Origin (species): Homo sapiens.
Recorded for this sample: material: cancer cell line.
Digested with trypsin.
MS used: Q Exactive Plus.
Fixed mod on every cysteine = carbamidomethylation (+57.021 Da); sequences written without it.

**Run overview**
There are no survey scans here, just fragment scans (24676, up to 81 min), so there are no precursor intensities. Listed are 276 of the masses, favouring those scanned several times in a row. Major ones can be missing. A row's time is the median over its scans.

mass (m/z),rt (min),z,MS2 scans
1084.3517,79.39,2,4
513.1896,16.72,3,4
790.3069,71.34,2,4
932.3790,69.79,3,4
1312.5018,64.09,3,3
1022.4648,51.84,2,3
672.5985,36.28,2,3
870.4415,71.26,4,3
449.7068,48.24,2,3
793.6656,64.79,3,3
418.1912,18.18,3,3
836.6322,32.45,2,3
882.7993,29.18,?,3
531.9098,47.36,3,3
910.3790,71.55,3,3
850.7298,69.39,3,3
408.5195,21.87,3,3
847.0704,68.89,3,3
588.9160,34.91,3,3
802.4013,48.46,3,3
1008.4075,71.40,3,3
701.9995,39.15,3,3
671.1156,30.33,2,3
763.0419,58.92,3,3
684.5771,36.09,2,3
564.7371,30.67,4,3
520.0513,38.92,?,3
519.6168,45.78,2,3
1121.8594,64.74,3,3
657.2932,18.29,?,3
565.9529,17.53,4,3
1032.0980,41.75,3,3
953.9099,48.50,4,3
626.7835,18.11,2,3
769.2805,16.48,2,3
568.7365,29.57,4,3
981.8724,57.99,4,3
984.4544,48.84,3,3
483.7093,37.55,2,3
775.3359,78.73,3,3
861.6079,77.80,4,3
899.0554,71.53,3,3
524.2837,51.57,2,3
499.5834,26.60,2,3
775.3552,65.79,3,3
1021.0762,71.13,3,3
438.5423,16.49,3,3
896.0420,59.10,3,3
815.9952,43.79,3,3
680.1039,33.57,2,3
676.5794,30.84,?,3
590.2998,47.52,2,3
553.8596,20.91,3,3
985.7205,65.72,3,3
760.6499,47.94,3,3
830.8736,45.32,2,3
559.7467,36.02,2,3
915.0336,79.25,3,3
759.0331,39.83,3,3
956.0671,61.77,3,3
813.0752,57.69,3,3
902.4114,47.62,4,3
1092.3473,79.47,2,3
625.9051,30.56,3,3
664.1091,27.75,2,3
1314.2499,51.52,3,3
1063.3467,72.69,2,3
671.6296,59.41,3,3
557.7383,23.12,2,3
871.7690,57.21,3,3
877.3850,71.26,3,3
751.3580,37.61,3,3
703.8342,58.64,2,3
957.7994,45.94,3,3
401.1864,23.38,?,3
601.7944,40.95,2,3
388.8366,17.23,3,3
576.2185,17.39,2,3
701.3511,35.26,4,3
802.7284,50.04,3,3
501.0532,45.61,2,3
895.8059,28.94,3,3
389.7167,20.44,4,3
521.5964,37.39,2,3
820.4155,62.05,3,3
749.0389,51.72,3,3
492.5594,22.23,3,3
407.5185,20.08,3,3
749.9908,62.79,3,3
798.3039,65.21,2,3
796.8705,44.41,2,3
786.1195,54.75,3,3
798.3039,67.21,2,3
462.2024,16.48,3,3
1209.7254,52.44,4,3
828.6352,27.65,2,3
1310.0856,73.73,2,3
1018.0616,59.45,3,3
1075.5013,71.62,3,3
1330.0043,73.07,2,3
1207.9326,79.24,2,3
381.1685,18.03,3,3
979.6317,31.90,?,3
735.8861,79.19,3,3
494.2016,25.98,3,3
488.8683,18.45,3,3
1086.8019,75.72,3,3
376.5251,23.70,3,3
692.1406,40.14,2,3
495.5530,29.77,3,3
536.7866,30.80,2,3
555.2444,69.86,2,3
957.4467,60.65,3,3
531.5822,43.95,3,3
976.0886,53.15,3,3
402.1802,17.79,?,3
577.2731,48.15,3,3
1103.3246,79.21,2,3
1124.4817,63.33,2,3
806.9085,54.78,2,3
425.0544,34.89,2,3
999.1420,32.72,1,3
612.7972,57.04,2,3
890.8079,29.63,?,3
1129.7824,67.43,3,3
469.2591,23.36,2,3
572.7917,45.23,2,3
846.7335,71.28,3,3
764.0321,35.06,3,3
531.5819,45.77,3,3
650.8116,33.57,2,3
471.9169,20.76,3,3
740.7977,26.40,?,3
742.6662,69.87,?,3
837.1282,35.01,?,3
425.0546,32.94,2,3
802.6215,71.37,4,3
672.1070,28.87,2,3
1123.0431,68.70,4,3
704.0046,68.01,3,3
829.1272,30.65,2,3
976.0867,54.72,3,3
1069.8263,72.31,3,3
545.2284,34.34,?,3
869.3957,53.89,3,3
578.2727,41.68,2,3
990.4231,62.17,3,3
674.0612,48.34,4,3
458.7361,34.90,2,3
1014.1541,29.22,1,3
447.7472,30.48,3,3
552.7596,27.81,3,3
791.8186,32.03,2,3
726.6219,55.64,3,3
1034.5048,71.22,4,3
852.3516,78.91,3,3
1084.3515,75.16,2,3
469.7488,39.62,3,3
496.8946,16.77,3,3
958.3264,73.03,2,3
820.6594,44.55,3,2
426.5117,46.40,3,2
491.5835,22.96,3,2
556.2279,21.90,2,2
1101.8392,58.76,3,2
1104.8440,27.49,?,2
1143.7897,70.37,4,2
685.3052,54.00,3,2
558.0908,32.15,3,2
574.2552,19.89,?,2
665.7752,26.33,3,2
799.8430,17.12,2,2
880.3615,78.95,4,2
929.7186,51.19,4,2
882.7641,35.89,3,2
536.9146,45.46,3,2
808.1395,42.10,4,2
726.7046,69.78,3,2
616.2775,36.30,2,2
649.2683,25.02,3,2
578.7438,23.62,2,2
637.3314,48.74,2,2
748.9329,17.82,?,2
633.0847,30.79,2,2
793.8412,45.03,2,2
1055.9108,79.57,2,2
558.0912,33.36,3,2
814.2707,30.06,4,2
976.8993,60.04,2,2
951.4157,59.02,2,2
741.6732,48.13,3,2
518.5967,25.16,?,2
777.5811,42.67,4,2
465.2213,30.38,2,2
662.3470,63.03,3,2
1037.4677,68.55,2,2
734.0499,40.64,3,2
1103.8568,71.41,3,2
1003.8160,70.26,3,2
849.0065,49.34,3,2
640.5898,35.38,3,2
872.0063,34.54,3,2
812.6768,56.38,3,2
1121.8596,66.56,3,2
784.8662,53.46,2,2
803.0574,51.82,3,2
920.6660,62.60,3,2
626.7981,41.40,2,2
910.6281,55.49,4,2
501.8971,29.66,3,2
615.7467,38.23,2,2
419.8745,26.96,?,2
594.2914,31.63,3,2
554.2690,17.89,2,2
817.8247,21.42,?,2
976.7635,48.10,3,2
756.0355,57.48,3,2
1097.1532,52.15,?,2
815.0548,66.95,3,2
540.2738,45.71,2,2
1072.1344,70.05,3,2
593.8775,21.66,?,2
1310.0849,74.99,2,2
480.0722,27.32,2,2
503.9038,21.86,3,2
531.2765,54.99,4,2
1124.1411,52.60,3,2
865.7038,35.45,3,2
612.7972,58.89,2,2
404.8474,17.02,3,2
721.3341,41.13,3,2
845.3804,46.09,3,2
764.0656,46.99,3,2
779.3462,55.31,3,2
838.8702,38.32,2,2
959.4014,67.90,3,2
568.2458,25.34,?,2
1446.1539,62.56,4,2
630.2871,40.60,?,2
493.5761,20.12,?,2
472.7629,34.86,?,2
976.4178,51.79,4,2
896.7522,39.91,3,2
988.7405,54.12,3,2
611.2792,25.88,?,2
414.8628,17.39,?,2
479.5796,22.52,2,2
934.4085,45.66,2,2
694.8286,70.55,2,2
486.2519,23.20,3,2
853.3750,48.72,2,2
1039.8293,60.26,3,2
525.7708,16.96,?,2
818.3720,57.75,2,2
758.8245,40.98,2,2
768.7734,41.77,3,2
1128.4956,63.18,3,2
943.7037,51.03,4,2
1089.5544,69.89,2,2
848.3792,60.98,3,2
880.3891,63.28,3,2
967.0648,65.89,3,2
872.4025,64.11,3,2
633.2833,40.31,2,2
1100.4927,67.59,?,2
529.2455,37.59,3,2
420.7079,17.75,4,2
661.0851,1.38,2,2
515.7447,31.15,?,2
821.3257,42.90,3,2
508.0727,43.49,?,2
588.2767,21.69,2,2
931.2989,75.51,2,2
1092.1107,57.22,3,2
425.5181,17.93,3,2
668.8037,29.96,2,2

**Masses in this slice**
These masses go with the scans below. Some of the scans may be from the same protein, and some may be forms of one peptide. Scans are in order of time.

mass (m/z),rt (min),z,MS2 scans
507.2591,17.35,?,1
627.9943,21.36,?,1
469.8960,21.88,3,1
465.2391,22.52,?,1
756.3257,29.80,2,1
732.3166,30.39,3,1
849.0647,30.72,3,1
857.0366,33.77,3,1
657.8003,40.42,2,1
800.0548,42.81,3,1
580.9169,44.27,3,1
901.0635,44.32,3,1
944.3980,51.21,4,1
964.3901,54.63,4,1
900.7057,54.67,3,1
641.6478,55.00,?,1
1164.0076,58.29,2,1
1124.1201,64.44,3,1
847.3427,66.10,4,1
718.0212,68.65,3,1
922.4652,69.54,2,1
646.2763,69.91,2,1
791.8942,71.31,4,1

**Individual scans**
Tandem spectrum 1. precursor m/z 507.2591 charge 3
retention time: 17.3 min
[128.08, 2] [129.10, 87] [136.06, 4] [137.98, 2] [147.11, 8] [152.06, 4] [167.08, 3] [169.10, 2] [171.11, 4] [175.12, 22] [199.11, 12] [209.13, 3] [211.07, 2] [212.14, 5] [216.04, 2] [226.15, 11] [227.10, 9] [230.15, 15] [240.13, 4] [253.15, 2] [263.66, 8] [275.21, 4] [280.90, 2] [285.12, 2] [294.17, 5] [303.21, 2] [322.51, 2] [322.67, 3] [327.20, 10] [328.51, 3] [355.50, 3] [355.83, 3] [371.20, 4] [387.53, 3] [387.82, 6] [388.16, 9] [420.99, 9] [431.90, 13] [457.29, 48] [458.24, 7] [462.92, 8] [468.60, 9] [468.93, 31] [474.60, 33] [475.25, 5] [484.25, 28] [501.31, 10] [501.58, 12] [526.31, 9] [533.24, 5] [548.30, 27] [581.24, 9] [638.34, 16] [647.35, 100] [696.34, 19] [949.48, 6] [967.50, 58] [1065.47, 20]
Sequence: KPTKPESQS(+79.97)PGKR, 99%
Peak identities:
y_1 175.12
y_2 303.21
y_4 457.29
y_9 1065.47
y_9++ 533.24
y_12++ 696.34
b_2 226.15
b_3 327.20
y_5-H3PO4 526.31
y_5-H3PO4++ 263.66
y_7-H3PO4++ 371.20
y_9-H3PO4 967.50
y_9-H3PO4++ 484.25
y_10-H3PO4++ 548.30
y_12-H3PO4++ 647.35
b_2-NH3 209.13
precursor-H3PO4+++ 474.60
precursor-NH3+++ 501.58
internal-PT-CO 171.11
internal-PT 199.11
internal-TK-H2O 212.14
internal-PE 227.10
internal-TK 230.15

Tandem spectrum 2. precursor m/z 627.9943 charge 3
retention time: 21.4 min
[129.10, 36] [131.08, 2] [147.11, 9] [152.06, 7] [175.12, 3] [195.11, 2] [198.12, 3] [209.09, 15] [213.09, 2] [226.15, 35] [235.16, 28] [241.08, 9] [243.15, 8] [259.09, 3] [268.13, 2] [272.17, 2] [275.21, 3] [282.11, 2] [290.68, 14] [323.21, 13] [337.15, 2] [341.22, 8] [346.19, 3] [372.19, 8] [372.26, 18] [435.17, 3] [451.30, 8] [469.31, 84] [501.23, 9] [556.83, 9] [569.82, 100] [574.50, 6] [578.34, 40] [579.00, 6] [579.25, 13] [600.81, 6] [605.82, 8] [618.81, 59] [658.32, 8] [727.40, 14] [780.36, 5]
Sequence: NKWQPDDVTESLPPKK, 90%
Peak identities:
y_1 147.11
y_2 275.21
y_3 372.26
y_4 469.31
y_4++ 235.16
b_2 243.15
y_1-H2O 129.10
y_4-H2O 451.30
y_11-H2O++ 605.82
internal-PPK 323.21

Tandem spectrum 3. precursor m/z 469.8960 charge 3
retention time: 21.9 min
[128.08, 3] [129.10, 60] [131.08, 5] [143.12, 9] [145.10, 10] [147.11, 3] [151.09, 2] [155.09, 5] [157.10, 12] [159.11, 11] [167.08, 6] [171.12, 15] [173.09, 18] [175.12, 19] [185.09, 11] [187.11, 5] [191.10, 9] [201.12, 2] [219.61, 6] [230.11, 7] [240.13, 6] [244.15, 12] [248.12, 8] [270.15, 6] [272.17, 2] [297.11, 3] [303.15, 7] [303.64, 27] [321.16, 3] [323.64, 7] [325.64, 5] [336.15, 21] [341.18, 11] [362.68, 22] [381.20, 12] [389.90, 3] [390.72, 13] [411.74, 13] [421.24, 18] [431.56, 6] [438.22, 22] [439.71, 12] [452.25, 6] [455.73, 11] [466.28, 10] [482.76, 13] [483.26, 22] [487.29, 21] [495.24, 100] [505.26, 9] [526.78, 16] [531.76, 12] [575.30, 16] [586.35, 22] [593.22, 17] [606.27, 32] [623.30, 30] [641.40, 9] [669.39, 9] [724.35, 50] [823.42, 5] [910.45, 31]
Sequence: KTAVSVTQGGHS(+79.97)R, 99%
Peak identities:
y_1 175.12
y_5 593.22
y_5++ 297.11
b_5 487.29
b_6 586.35
y_3-H3PO4 381.20
y_3-H3PO4++ 191.10
y_4-H3PO4 438.22
y_4-H3PO4++ 219.61
y_5-H3PO4 495.24
y_5-H3PO4++ 248.12
y_6-H3PO4 623.30
y_7-H3PO4 724.35
y_7-H3PO4++ 362.68
y_8-H3PO4 823.42
y_9-H3PO4 910.45
y_9-H3PO4++ 455.73
y_10-H3PO4++ 505.26
b_7-H2O 669.39
internal-TA-CO 145.10
internal-VS-CO 159.11
internal-TA 173.09
internal-VS 187.11
internal-VT 201.12
internal-TQ 230.11

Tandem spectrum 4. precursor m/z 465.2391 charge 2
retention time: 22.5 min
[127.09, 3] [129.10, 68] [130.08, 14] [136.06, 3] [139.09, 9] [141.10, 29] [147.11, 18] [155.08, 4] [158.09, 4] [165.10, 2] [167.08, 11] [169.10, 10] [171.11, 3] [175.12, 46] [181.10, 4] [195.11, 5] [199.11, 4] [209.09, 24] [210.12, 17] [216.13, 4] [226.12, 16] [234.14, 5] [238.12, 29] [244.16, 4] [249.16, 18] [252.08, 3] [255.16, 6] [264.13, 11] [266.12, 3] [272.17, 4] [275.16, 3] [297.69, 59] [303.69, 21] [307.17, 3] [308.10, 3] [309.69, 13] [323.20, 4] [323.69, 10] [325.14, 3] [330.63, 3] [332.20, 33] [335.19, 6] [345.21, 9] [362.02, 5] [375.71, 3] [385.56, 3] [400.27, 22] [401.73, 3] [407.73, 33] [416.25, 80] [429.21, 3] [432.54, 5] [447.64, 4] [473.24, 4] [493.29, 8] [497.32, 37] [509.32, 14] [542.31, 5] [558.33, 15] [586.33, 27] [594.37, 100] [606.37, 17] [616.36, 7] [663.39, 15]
Sequence: KSS(+79.97)LVTSK, 60%; else KS(+79.97)SLVTSK, 25%
Peak identities for the first candidate:
y_1 147.11
y_2 234.14
y_3 335.19
b_2 216.13
y_1-H2O 129.10
y_1-NH3 130.08
y_6-H3PO4 616.36
b_2-NH3 199.11
precursor-H3PO4++ 416.25

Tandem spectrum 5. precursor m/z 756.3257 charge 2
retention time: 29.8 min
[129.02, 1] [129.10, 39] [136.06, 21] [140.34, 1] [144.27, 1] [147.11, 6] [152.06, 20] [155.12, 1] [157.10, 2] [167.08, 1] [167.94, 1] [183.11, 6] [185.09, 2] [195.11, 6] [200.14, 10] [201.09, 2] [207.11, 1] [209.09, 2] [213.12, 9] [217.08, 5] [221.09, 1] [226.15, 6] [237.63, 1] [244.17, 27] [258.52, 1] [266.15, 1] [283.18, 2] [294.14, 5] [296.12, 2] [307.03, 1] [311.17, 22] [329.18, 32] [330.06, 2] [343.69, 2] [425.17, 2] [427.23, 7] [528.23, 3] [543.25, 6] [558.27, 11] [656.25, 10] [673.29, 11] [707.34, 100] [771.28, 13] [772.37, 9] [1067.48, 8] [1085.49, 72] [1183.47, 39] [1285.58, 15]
Sequence: KAEPSEVDMNS(+79.97)PK, 99%
Peak identities:
y_1 147.11
y_2 244.17
y_5 656.25
y_6 771.28
y_10 1183.47
b_2 200.14
b_3 329.18
y_1-H2O 129.10
y_2-H2O 226.15
y_4-H3PO4 427.23
y_5-H3PO4 558.27
y_6-H3PO4 673.29
y_7-H3PO4 772.37
y_10-H3PO4 1085.49
y_10-H3PO4++ 543.25
y_12-H3PO4 1285.58
b_2-NH3 183.11
b_3-H2O 311.17
precursor-H3PO4++ 707.34
internal-PS-CO 157.10
internal-PS-H2O 167.08
internal-PS 185.09
internal-AE 201.09
internal-SE 217.08

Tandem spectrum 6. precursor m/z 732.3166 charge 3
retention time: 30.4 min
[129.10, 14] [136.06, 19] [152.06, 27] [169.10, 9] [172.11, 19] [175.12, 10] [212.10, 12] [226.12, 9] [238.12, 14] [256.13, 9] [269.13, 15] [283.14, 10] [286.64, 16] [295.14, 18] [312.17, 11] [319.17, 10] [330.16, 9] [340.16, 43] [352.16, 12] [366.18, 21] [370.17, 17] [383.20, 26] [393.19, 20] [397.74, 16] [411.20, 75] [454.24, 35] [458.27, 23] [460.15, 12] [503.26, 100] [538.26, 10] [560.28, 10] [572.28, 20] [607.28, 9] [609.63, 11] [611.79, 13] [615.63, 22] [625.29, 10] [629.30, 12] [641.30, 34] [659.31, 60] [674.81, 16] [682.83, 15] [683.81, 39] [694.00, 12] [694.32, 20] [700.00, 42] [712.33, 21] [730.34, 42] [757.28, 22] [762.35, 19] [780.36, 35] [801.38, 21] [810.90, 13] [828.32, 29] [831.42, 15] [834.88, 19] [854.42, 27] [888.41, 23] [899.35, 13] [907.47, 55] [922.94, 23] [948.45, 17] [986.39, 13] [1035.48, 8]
Sequence: GGPGAAPGGASPASSSSAASS(+79.97)PSSGR, 99%
Peak identities:
y_1 175.12
y_3 319.17
y_5 503.26
y_7 757.28
y_8 828.32
y_9 899.35
y_10 986.39
b_3 212.10
b_4 269.13
b_5 340.16
b_6 411.20
b_11 780.36
b_13 948.45
b_14 1035.48
y_6-H3PO4 572.28
y_6-H3PO4++ 286.64
y_7-H3PO4 659.31
y_7-H3PO4++ 330.16
y_8-H3PO4 730.34
y_9-H3PO4 801.38
y_10-H3PO4 888.41
b_6-H2O 393.19
b_11-H2O 762.35
a_5 312.17
a_6 383.20
internal-AP 169.10
internal-ASP-H2O 238.12
internal-ASP 256.13
internal-GPGA 283.14
internal-PGGAS 370.17

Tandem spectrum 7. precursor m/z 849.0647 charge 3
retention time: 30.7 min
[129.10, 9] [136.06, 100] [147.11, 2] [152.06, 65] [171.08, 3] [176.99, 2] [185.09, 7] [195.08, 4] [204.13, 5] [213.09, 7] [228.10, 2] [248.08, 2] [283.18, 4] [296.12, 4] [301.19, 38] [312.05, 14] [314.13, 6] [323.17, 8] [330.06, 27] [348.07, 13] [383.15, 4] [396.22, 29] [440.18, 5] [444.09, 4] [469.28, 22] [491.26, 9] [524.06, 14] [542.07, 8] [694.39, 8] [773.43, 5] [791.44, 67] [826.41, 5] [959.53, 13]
Sequence: ETTSGTSTEPVKNSS(+79.97)PAPPQPAPGK, 70%; else ETTSGTSTEPVKNS(+79.97)SPAPPQPAPGK, 15%
Peak identities for the first candidate:
y_1 147.11
y_2 204.13
y_3 301.19
y_5 469.28
y_7 694.39
y_8 791.44
y_8++ 396.22
y_10 959.53
y_16++ 826.41
y_1-H2O 129.10
y_3-H2O 283.18
b_2-H2O 213.09
b_3-H2O 314.13
internal-PPQ 323.17
internal-PAPPQ 491.26

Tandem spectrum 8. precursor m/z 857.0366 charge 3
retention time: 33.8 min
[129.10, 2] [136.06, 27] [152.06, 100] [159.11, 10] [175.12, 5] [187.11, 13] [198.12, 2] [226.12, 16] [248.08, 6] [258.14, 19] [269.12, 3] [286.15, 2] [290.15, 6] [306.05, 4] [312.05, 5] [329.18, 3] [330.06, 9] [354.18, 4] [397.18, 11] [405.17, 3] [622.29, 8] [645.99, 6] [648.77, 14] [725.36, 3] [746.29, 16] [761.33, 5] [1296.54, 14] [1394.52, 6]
Sequence: SVAAPGNQPQPQPQQQS(+79.97)PEDDDR, 90%
Peak identities:
y_1 175.12
y_2 290.15
y_3 405.17
y_6 746.29
y_11 1394.52
b_2 187.11
b_3 258.14
b_4 329.18
b_8 725.36
y_11-H3PO4 1296.54
y_11-H3PO4++ 648.77
y_13-H3PO4++ 761.33
a_2 159.11
internal-APG 226.12
internal-PGN 269.12
internal-QPQ 354.18
internal-PGNQ 397.18
internal-PGNQPQ 622.29

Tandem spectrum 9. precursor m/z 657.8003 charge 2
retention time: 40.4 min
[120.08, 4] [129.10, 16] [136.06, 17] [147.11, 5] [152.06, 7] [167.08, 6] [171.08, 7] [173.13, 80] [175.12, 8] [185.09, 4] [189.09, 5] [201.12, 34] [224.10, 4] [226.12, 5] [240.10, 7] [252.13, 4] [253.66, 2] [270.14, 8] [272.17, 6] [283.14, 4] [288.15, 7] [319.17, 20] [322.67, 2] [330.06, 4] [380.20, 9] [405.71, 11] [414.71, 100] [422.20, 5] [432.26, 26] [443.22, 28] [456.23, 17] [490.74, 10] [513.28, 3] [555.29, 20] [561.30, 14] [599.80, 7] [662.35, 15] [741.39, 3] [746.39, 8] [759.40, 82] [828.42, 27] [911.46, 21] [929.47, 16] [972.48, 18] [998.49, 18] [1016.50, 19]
Sequence: SLSTS(+79.97)PTELGSR, 99%
Peak identities:
y_1 175.12
y_3 319.17
y_4 432.26
y_5 561.30
y_6 662.35
y_7 759.40
y_7++ 380.20
b_2 201.12
b_3 288.15
y_6-H2O++ 322.67
y_7-H2O 741.39
y_8-H3PO4 828.42
y_8-H3PO4++ 414.71
y_9-H3PO4 929.47
y_10-H3PO4 1016.50
b_3-H2O 270.14
a_2 173.13
internal-ST-H2O 171.08
internal-ST 189.09

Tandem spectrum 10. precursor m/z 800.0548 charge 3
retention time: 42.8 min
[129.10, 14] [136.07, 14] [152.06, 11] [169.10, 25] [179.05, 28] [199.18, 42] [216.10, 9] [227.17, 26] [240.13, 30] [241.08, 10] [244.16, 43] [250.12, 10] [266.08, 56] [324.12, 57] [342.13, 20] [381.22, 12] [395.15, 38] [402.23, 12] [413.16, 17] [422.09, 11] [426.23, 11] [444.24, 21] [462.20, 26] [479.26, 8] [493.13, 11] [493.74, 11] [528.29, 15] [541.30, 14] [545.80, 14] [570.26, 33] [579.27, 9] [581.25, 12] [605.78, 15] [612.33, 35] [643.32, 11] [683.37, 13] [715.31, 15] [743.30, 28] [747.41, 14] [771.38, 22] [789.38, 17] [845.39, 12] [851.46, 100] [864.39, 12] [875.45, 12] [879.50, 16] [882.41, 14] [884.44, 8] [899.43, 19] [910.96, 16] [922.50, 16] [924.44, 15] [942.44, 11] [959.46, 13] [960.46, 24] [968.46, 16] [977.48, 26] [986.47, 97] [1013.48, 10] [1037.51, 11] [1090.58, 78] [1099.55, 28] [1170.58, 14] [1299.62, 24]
Sequence: IILNSHS(+79.97)PAGSAAISQQDFHPK, 60%; else IILNS(+79.97)HSPAGSAAISQQDFHPK, 35%
Peak identities for the first candidate:
y_2 244.16
y_3 381.22
y_4 528.29
y_5 643.32
y_6 771.38
y_7 899.43
y_8 986.47
y_8++ 493.74
y_9 1099.55
y_10 1170.58
b_2 227.17
b_7 845.39
b_8 942.44
b_9 1013.48
b_11++ 579.27
b_13 1299.62
y_1-H2O 129.10
y_7-NH3 882.41
y_8-H2O 968.46
y_20-H3PO4++ 1037.51
b_7-H3PO4 747.41
b_8-H2O 924.44
b_11-H2O++ 570.26
b_12-H2O++ 605.78
a_2 199.18
internal-AGS 216.10

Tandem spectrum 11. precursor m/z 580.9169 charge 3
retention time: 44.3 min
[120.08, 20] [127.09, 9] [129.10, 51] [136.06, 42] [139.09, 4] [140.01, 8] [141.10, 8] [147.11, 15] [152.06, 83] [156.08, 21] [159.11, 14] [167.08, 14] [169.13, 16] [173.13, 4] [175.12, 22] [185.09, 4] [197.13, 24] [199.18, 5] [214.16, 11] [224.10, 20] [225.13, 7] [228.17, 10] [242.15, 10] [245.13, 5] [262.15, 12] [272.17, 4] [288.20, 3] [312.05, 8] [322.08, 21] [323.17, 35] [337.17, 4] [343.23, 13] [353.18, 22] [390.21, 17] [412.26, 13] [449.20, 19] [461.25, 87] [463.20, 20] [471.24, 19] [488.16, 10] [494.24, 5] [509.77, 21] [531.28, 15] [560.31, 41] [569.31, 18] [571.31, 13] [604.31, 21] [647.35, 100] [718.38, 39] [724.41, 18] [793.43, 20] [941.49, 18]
Sequence: GPS(+79.97)PSPVGS(+79.97)PASVAQSR, 85%; else GPSPS(+79.97)PVGS(+79.97)PASVAQSR, 10%
Peak identities for the first candidate:
y_1 175.12
y_2 262.15
y_3 390.21
y_4 461.25
y_5 560.31
y_6 647.35
y_7 718.38
b_3 322.08
y_2-NH3 245.13
y_10-H3PO4 941.49
y_10-H3PO4++ 471.24
y_12-H3PO4++ 569.31
b_3-H3PO4 224.10
b_5-H2O 488.16
b_7-H3PO4 604.31
a_2 127.09
internal-PS-H2O 167.08
internal-PV-CO 169.13
internal-PS 185.09
internal-PV 197.13

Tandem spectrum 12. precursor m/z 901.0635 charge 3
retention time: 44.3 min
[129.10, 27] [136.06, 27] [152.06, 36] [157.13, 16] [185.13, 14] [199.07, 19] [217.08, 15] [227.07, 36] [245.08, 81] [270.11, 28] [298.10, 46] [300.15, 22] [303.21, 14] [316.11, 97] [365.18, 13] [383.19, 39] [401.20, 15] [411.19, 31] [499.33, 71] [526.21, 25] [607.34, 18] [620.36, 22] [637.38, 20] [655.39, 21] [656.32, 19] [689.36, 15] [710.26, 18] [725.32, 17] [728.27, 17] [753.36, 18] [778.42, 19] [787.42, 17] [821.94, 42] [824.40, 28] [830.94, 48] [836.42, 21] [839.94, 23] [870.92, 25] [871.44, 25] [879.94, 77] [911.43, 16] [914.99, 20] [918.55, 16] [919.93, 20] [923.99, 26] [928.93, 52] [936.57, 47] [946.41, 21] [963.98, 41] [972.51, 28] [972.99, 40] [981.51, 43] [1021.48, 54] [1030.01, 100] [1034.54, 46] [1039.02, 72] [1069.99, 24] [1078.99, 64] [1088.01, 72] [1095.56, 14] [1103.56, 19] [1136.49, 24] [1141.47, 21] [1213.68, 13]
Sequence: EDALDDSVSSSSVHAS(+79.97)PLASS(+79.97)PVRK, 85%; else EDALDDSVSSSSVHAS(+79.97)PLAS(+79.97)SPVRK, 10%
Peak identities for the first candidate:
y_2 303.21
y_4 499.33
y_6 753.36
y_7 824.40
y_9 1034.54
b_2 245.08
b_3 316.11
y_1-H2O 129.10
y_6-H3PO4 655.39
y_9-H3PO4 936.57
y_10-H3PO4 1103.56
y_16-H3PO4++ 836.42
y_17-H3PO4++ 879.94
y_19-H3PO4++ 972.99
y_21-H3PO4++ 1088.01
b_2-H2O 227.07
b_3-H2O 298.10
b_4-H2O 411.19
b_5-H2O 526.21
b_7-H2O 728.27
a_2 217.08
internal-AL-CO 157.13
internal-AL 185.13
internal-DAL 300.15

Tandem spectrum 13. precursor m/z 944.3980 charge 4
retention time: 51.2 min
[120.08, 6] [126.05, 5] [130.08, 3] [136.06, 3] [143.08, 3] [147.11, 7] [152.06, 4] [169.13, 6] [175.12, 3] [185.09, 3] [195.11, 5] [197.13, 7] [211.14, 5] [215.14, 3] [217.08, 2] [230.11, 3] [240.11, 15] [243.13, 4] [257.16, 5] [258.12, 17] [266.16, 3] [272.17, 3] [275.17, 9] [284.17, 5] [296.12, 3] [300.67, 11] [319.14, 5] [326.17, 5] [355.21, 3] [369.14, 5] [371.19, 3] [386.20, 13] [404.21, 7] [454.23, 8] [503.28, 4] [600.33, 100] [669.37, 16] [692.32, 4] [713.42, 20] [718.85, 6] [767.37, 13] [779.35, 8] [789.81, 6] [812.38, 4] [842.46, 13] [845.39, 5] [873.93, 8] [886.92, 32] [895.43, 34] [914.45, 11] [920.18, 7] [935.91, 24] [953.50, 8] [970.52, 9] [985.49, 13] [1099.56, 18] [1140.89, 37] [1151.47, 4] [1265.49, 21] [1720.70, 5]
Sequence: NGFPHPEPDCNPSEAASEESNS(+79.97)EIEQEIPVEQK, 35%; else NGFPHPEPDCNPSEAASEES(+79.97)NSEIEQEIPVEQK, 30%; else NGFPHPEPDCNPSEAAS(+79.97)EESNSEIEQEIPVEQK, 20%
Peak identities for the first candidate:
y_1 147.11
y_2 275.17
y_3 404.21
y_4 503.28
y_5 600.33
y_5++ 300.67
y_6 713.42
y_7 842.46
y_8 970.52
y_9 1099.56
b_3 319.14
b_7 779.35
b_11 1265.49
b_14++ 789.81
b_16 1720.70
y_1-NH3 130.08
y_2-H2O 257.16
y_3-H2O 386.20
y_8-NH3 953.50
internal-AA 143.08
internal-PV-CO 169.13
internal-PS 185.09
internal-PV 197.13
internal-IP 211.14
internal-EI-CO 215.14
internal-SE 217.08
internal-AAS 230.11
internal-EI 243.13
internal-PVE 326.17
internal-IEQ 371.19
internal-PVEQ 454.23
imm(F) 120.08

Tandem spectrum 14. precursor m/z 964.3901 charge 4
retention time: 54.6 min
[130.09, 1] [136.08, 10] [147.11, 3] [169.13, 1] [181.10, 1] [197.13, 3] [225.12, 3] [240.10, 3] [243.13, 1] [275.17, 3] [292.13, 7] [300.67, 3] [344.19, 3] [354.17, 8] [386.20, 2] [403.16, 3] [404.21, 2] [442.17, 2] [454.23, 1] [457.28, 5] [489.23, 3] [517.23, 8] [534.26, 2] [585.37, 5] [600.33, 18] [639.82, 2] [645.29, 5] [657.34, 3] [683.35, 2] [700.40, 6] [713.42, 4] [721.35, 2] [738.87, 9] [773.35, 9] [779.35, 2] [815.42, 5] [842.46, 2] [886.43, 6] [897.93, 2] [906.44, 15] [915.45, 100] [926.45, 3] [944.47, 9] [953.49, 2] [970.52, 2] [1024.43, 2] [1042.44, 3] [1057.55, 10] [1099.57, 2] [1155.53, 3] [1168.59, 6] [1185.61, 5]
Sequence: NGFPHPEPDCNPS(+79.97)EAASEESNS(+79.97)EIEQEIPVEQK, 15%; else NGFPHPEPDCNPSEAAS(+79.97)EESNS(+79.97)EIEQEIPVEQK, 15%; else NGFPHPEPDCNPS(+79.97)EAASEES(+79.97)NSEIEQEIPVEQK, 15%; else NGFPHPEPDCNPS(+79.97)EAAS(+79.97)EESNSEIEQEIPVEQK, 15%
Peak identities for the first candidate:
y_1 147.11
y_2 275.17
y_3 404.21
y_5 600.33
y_5++ 300.67
y_6 713.42
y_7 842.46
y_8 970.52
y_9 1099.57
b_7 779.35
y_1-NH3 130.09
y_3-H2O 386.20
y_8-NH3 953.49

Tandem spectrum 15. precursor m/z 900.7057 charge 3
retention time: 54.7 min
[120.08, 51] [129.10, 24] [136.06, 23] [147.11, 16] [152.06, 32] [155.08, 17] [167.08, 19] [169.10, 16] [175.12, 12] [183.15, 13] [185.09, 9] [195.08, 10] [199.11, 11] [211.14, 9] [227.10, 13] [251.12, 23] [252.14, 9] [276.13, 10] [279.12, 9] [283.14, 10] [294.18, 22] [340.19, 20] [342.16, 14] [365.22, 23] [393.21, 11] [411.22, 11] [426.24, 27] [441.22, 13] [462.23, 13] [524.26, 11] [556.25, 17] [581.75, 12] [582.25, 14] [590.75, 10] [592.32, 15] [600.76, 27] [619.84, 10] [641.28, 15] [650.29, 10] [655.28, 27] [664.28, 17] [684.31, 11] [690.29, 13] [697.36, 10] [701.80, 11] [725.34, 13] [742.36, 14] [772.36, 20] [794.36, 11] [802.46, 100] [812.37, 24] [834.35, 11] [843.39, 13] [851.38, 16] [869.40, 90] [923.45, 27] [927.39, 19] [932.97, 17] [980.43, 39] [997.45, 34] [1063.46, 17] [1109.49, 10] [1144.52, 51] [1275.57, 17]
Sequence: FGHVDQENS(+79.97)PSFMFQGSSNTEFK, 95%
Peak identities:
y_1 147.11
y_2 294.18
y_4 524.26
y_6 725.34
y_7 812.37
y_8 869.40
y_9 997.45
y_10 1144.52
y_11 1275.57
b_3 342.16
b_4 441.22
b_5 556.25
b_6 684.31
b_8 927.39
y_1-H2O 129.10
y_7-H2O 794.36
y_8-H2O 851.38
y_9-NH3 980.43
b_11-H3PO4++ 590.75
b_12-H3PO4++ 664.28
imm(F) 120.08

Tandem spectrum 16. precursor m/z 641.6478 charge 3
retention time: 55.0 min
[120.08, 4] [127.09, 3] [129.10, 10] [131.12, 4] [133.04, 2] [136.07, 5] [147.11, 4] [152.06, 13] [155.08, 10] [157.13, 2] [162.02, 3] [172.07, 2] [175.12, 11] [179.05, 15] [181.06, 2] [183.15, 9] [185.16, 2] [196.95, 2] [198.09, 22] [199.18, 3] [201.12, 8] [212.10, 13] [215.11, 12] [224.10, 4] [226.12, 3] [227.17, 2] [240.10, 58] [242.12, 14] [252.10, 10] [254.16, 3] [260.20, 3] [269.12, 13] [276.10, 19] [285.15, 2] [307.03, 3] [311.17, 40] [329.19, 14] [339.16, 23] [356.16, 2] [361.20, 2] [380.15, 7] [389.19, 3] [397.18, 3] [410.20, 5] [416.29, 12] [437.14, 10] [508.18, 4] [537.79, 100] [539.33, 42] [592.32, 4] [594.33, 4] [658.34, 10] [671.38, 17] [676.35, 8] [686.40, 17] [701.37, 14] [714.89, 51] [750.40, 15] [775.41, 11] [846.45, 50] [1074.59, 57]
Sequence: GAS(+79.97)QASGPLPGPHFPLPGR, 99%
Peak identities:
y_1 175.12
y_3 329.19
y_5 539.33
y_6 686.40
y_10 1074.59
y_10++ 537.79
y_11++ 594.33
y_13++ 671.38
y_14++ 714.89
y_15++ 750.40
y_2-NH3 215.11
b_3-H3PO4 198.09
b_5-H3PO4 397.18
internal-GP-CO 127.09
internal-GP 155.08
internal-SGP-H2O 224.10
internal-SGP 242.12
internal-PGPH 389.19
imm(F) 120.08

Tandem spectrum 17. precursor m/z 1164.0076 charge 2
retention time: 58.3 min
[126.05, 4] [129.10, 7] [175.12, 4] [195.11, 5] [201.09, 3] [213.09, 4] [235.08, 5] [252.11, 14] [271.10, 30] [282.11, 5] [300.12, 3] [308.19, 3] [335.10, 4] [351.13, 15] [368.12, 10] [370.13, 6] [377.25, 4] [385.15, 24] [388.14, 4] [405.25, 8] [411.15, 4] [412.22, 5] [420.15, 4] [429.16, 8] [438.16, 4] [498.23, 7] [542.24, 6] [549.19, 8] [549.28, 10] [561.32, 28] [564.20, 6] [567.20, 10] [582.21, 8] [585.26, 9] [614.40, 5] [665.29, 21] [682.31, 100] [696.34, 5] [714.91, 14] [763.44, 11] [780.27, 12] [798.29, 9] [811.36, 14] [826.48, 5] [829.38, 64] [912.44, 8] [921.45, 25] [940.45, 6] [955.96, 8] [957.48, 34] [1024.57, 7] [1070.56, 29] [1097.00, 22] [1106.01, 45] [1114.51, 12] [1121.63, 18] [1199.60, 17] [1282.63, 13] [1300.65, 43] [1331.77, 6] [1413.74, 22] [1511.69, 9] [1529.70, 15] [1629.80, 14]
Sequence: SGSSS(+79.97)PDSEITELKFPSINHD, 90%
Peak identities:
y_2 271.10
y_3 385.15
y_4 498.23
y_5 585.26
y_6 682.31
y_7 829.38
y_8 957.48
y_9 1070.56
y_10 1199.60
y_11 1300.65
y_12 1413.74
y_14 1629.80
y_16++ 921.45
y_3-NH3 368.12
y_6-NH3 665.29
y_7-H2O 811.36
y_8-NH3 940.45
y_11-H2O 1282.63
y_16-H2O++ 912.44
y_17-H3PO4++ 955.96
b_5-H3PO4 388.14
internal-PD 213.09
internal-NH 252.11
internal-PDS-H2O 282.11
internal-PDS 300.12
internal-PSIN 412.22
internal-PDSE 429.16
internal-PDSEI 542.24
internal-PSINH 549.28

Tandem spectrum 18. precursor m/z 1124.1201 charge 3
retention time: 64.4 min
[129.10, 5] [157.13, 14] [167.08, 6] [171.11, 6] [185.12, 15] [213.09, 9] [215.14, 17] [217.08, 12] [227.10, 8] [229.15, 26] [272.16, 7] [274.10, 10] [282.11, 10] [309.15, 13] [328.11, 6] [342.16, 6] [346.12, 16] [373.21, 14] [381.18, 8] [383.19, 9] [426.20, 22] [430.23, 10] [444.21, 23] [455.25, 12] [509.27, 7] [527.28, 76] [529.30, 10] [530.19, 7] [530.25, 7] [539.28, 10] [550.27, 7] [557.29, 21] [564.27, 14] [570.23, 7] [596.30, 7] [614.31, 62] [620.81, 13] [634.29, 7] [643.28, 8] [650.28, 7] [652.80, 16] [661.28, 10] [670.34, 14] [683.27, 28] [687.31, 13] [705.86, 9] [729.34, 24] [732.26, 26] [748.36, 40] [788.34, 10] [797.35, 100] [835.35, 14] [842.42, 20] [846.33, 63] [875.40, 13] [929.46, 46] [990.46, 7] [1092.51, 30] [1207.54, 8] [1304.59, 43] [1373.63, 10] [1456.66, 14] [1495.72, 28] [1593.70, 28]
Sequence: ALSEEMADTLEEGSAS(+79.97)PTS(+79.97)PDYSLDSPGPEK, 50%; else ALSEEMADT(+79.97)LEEGSASPTS(+79.97)PDYSLDSPGPEK, 35%; else ALSEEMADTLEEGS(+79.97)ASPTS(+79.97)PDYSLDSPGPEK, 15%
Peak identities for the first candidate:
y_3 373.21
y_4 430.23
y_5 527.28
y_6 614.31
y_7 729.34
y_8 842.42
y_9 929.46
y_10 1092.51
y_11 1207.54
y_12 1304.59
y_12++ 652.80
y_15++ 835.35
b_3 272.16
b_5 530.25
b_6 661.28
y_1-H2O 129.10
y_5-H2O 509.27
y_6-H2O 596.30
y_13-H3PO4 1373.63
y_13-H3PO4++ 687.31
b_4-H2O 383.19
b_6-H2O 643.28
a_2 157.13
internal-EGS 274.10
internal-SEE-H2O 328.11
internal-SEE 346.12
internal-PGPE 381.18

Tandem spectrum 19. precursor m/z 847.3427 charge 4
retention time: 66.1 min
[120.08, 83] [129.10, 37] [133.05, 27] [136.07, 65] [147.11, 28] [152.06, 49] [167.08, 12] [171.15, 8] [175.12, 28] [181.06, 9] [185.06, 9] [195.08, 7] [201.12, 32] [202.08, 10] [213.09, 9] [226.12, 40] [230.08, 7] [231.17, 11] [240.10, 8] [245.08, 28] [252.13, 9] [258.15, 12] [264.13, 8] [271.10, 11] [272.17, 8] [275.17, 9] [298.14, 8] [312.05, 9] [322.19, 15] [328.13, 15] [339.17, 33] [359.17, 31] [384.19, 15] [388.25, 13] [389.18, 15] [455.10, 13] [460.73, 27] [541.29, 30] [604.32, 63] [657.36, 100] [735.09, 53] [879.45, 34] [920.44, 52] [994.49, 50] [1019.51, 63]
Sequence: LPPTFFCGVCS(+79.97)DTDEDNGNGEDFQSELQK, 50%; else LPPTFFCGVCSDT(+79.97)DEDNGNGEDFQSELQK, 40%
Peak identities for the first candidate:
y_1 147.11
y_2 275.17
y_3 388.25
y_5 604.32
y_7 879.45
y_8 994.49
b_8 920.44
b_9 1019.51
y_1-H2O 129.10
y_2-NH3 258.15
imm(F) 120.08

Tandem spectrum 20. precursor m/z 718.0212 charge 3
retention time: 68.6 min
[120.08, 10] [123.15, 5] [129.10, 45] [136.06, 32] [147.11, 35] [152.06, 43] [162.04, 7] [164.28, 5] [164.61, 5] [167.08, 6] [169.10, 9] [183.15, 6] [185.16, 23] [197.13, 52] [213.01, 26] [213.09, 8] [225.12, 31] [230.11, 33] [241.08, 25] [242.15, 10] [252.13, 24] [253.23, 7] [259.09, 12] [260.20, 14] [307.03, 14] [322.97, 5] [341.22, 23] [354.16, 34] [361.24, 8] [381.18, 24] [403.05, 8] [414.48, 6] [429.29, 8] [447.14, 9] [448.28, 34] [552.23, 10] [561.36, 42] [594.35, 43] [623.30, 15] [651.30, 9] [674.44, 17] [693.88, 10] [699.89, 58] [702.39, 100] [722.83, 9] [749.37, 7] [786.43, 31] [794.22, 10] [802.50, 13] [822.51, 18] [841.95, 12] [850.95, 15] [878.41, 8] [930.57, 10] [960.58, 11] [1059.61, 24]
Sequence: (-17.03)-QLEES(+79.97)VSEKEQQLLSTLK, 98%
Peak identities:
y_1 147.11
y_2 260.20
y_3 361.24
y_4 448.28
y_5 561.36
y_6 674.44
y_7 802.50
y_8 930.57
y_9 1059.61
y_10++ 594.35
y_12++ 702.39
b_2 225.12
b_3 354.16
y_1-H2O 129.10
y_12-NH3++ 693.88
y_14-H3PO4++ 786.43
y_15-H3PO4++ 850.95
b_5-H3PO4 552.23
b_6-H3PO4 651.30
a_2 197.13
internal-EE-H2O 241.08
internal-QL 242.15
internal-EE 259.09

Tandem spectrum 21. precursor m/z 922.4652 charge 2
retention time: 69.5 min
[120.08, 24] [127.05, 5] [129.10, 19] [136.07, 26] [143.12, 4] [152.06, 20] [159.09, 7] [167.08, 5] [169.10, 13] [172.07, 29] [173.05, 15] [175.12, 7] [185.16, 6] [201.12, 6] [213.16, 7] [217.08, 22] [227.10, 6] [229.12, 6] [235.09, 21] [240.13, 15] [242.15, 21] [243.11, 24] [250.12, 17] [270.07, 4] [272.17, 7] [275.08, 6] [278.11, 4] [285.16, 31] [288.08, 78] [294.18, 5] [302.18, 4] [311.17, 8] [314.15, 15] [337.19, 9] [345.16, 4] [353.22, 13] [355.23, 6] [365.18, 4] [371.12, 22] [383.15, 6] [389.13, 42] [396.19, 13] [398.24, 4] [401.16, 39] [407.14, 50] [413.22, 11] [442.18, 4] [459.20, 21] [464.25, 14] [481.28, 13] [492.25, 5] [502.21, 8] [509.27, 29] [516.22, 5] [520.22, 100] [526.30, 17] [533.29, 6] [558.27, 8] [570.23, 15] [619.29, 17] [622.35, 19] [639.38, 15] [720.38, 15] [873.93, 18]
Sequence: no confident match

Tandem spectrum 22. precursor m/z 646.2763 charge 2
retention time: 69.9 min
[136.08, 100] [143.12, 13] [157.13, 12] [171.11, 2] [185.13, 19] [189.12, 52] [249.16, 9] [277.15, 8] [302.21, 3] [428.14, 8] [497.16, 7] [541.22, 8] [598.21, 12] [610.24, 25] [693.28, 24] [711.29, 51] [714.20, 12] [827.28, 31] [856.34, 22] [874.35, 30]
Sequence: TSS(+79.97)EDNLYLAV, 35%; else TS(+79.97)SEDNLYLAV, 30%; else T(+79.97)SSEDNLYLAV, 10%
Peak identities for the first candidate:
y_2 189.12
y_3 302.21
b_6 714.20
b_7 827.28
y_2-H2O 171.11
internal-LA-CO 157.13
internal-LA 185.13
internal-LY-CO 249.16
internal-LY 277.15
imm(Y) 136.08

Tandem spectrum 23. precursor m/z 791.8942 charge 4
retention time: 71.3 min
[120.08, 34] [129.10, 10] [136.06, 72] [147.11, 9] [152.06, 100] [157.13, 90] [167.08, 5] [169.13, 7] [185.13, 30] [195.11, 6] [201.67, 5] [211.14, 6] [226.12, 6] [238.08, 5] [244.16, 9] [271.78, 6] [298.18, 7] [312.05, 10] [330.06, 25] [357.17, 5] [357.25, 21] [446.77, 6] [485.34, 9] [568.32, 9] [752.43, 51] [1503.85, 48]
Sequence: ALN(+0.98)GDDRPS(+79.97)SPVEELPSLAFENFLKPIK, 55%
Peak identities:
y_1 147.11
y_3 357.25
y_4 485.34
y_9++ 568.32
y_13 1503.85
y_13++ 752.43
b_2 185.13
y_1-H2O 129.10
a_2 157.13
internal-LP 211.14
internal-LPS 298.18
imm(F) 120.08

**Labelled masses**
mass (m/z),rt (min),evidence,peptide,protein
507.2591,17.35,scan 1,KPTKPESQS(+79.97)PGKR,BCORL1
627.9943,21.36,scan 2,NKWQPDDVTESLPPKK,BCORL1
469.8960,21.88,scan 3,KTAVSVTQGGHS(+79.97)R,PBX2
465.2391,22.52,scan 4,KSS(+79.97)LVTSK (site uncertain),ENSA
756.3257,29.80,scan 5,KAEPSEVDMNS(+79.97)PK,DDX21
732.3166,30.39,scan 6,GGPGAAPGGASPASSSSAASS(+79.97)PSSGR,KLF16
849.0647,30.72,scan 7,ETTSGTSTEPVKNSS(+79.97)PAPPQPAPGK (site uncertain),CDK12
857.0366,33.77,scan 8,SVAAPGNQPQPQPQQQS(+79.97)PEDDDR,BATF3
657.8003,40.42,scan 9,SLSTS(+79.97)PTELGSR,PRRC2B
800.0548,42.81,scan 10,IILNSHS(+79.97)PAGSAAISQQDFHPK (site uncertain),USP24
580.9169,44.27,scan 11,GPS(+79.97)PSPVGS(+79.97)PASVAQSR (site uncertain),ARID1A
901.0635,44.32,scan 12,EDALDDSVSSSSVHAS(+79.97)PLASS(+79.97)PVRK (site uncertain),RANBP2 (or a close relative)
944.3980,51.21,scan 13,NGFPHPEPDCNPSEAASEESNS(+79.97)EIEQEIPVEQK (site uncertain),DDX21
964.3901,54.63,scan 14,NGFPHPEPDCNPS(+79.97)EAASEESNS(+79.97)EIEQEIPVEQK (only a guess),"DDX21, if the peptide is right"
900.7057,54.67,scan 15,FGHVDQENS(+79.97)PSFMFQGSSNTEFK,RANBP2
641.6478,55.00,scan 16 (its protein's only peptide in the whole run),GAS(+79.97)QASGPLPGPHFPLPGR,TRIP6 (rests on one peptide)
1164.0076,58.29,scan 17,SGSSS(+79.97)PDSEITELKFPSINHD,CTPS1
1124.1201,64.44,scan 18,ALSEEMADTLEEGSAS(+79.97)PTS(+79.97)PDYSLDSPGPEK (site uncertain),SASH3
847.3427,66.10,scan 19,LPPTFFCGVCS(+79.97)DTDEDNGNGEDFQSELQK (site uncertain),RANBP2
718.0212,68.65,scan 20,(-17.03)-QLEES(+79.97)VSEKEQQLLSTLK,KIF4A
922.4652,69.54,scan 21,unknown,-
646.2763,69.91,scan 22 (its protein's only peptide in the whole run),TSS(+79.97)EDNLYLAV (only a guess),"PLEC, if the peptide is right (rests on one peptide)"
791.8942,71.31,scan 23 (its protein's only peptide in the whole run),ALN(+0.98)GDDRPS(+79.97)SPVEELPSLAFENFLKPIK (uncertain),"REV3L, if the peptide is right (rests on one peptide)"

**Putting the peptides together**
- Scans 1 and 2: 2 peptides of BCL-6 corepressor-like protein 1 (BCORL1, Q5H9F3). These scans cover residues 1103-1118 and 1184-1196 of its 1785 residues.
- Scans 5 and 13: 2 peptides of Nucleolar RNA helicase 2 (DDX21, Q9NR30). These scans cover residues 61-73 and 152-184 of its 783 residues. Scan 14 may belong here too.
- Scans 12, 15 and 19: 3 peptides of E3 SUMO-protein ligase RanBP2 (RANBP2, P49792). These scans cover residues 1861-1883, 2231-2255 and 2731-2759 of its 3224 residues. 1 of the peptides could also come from a close relative.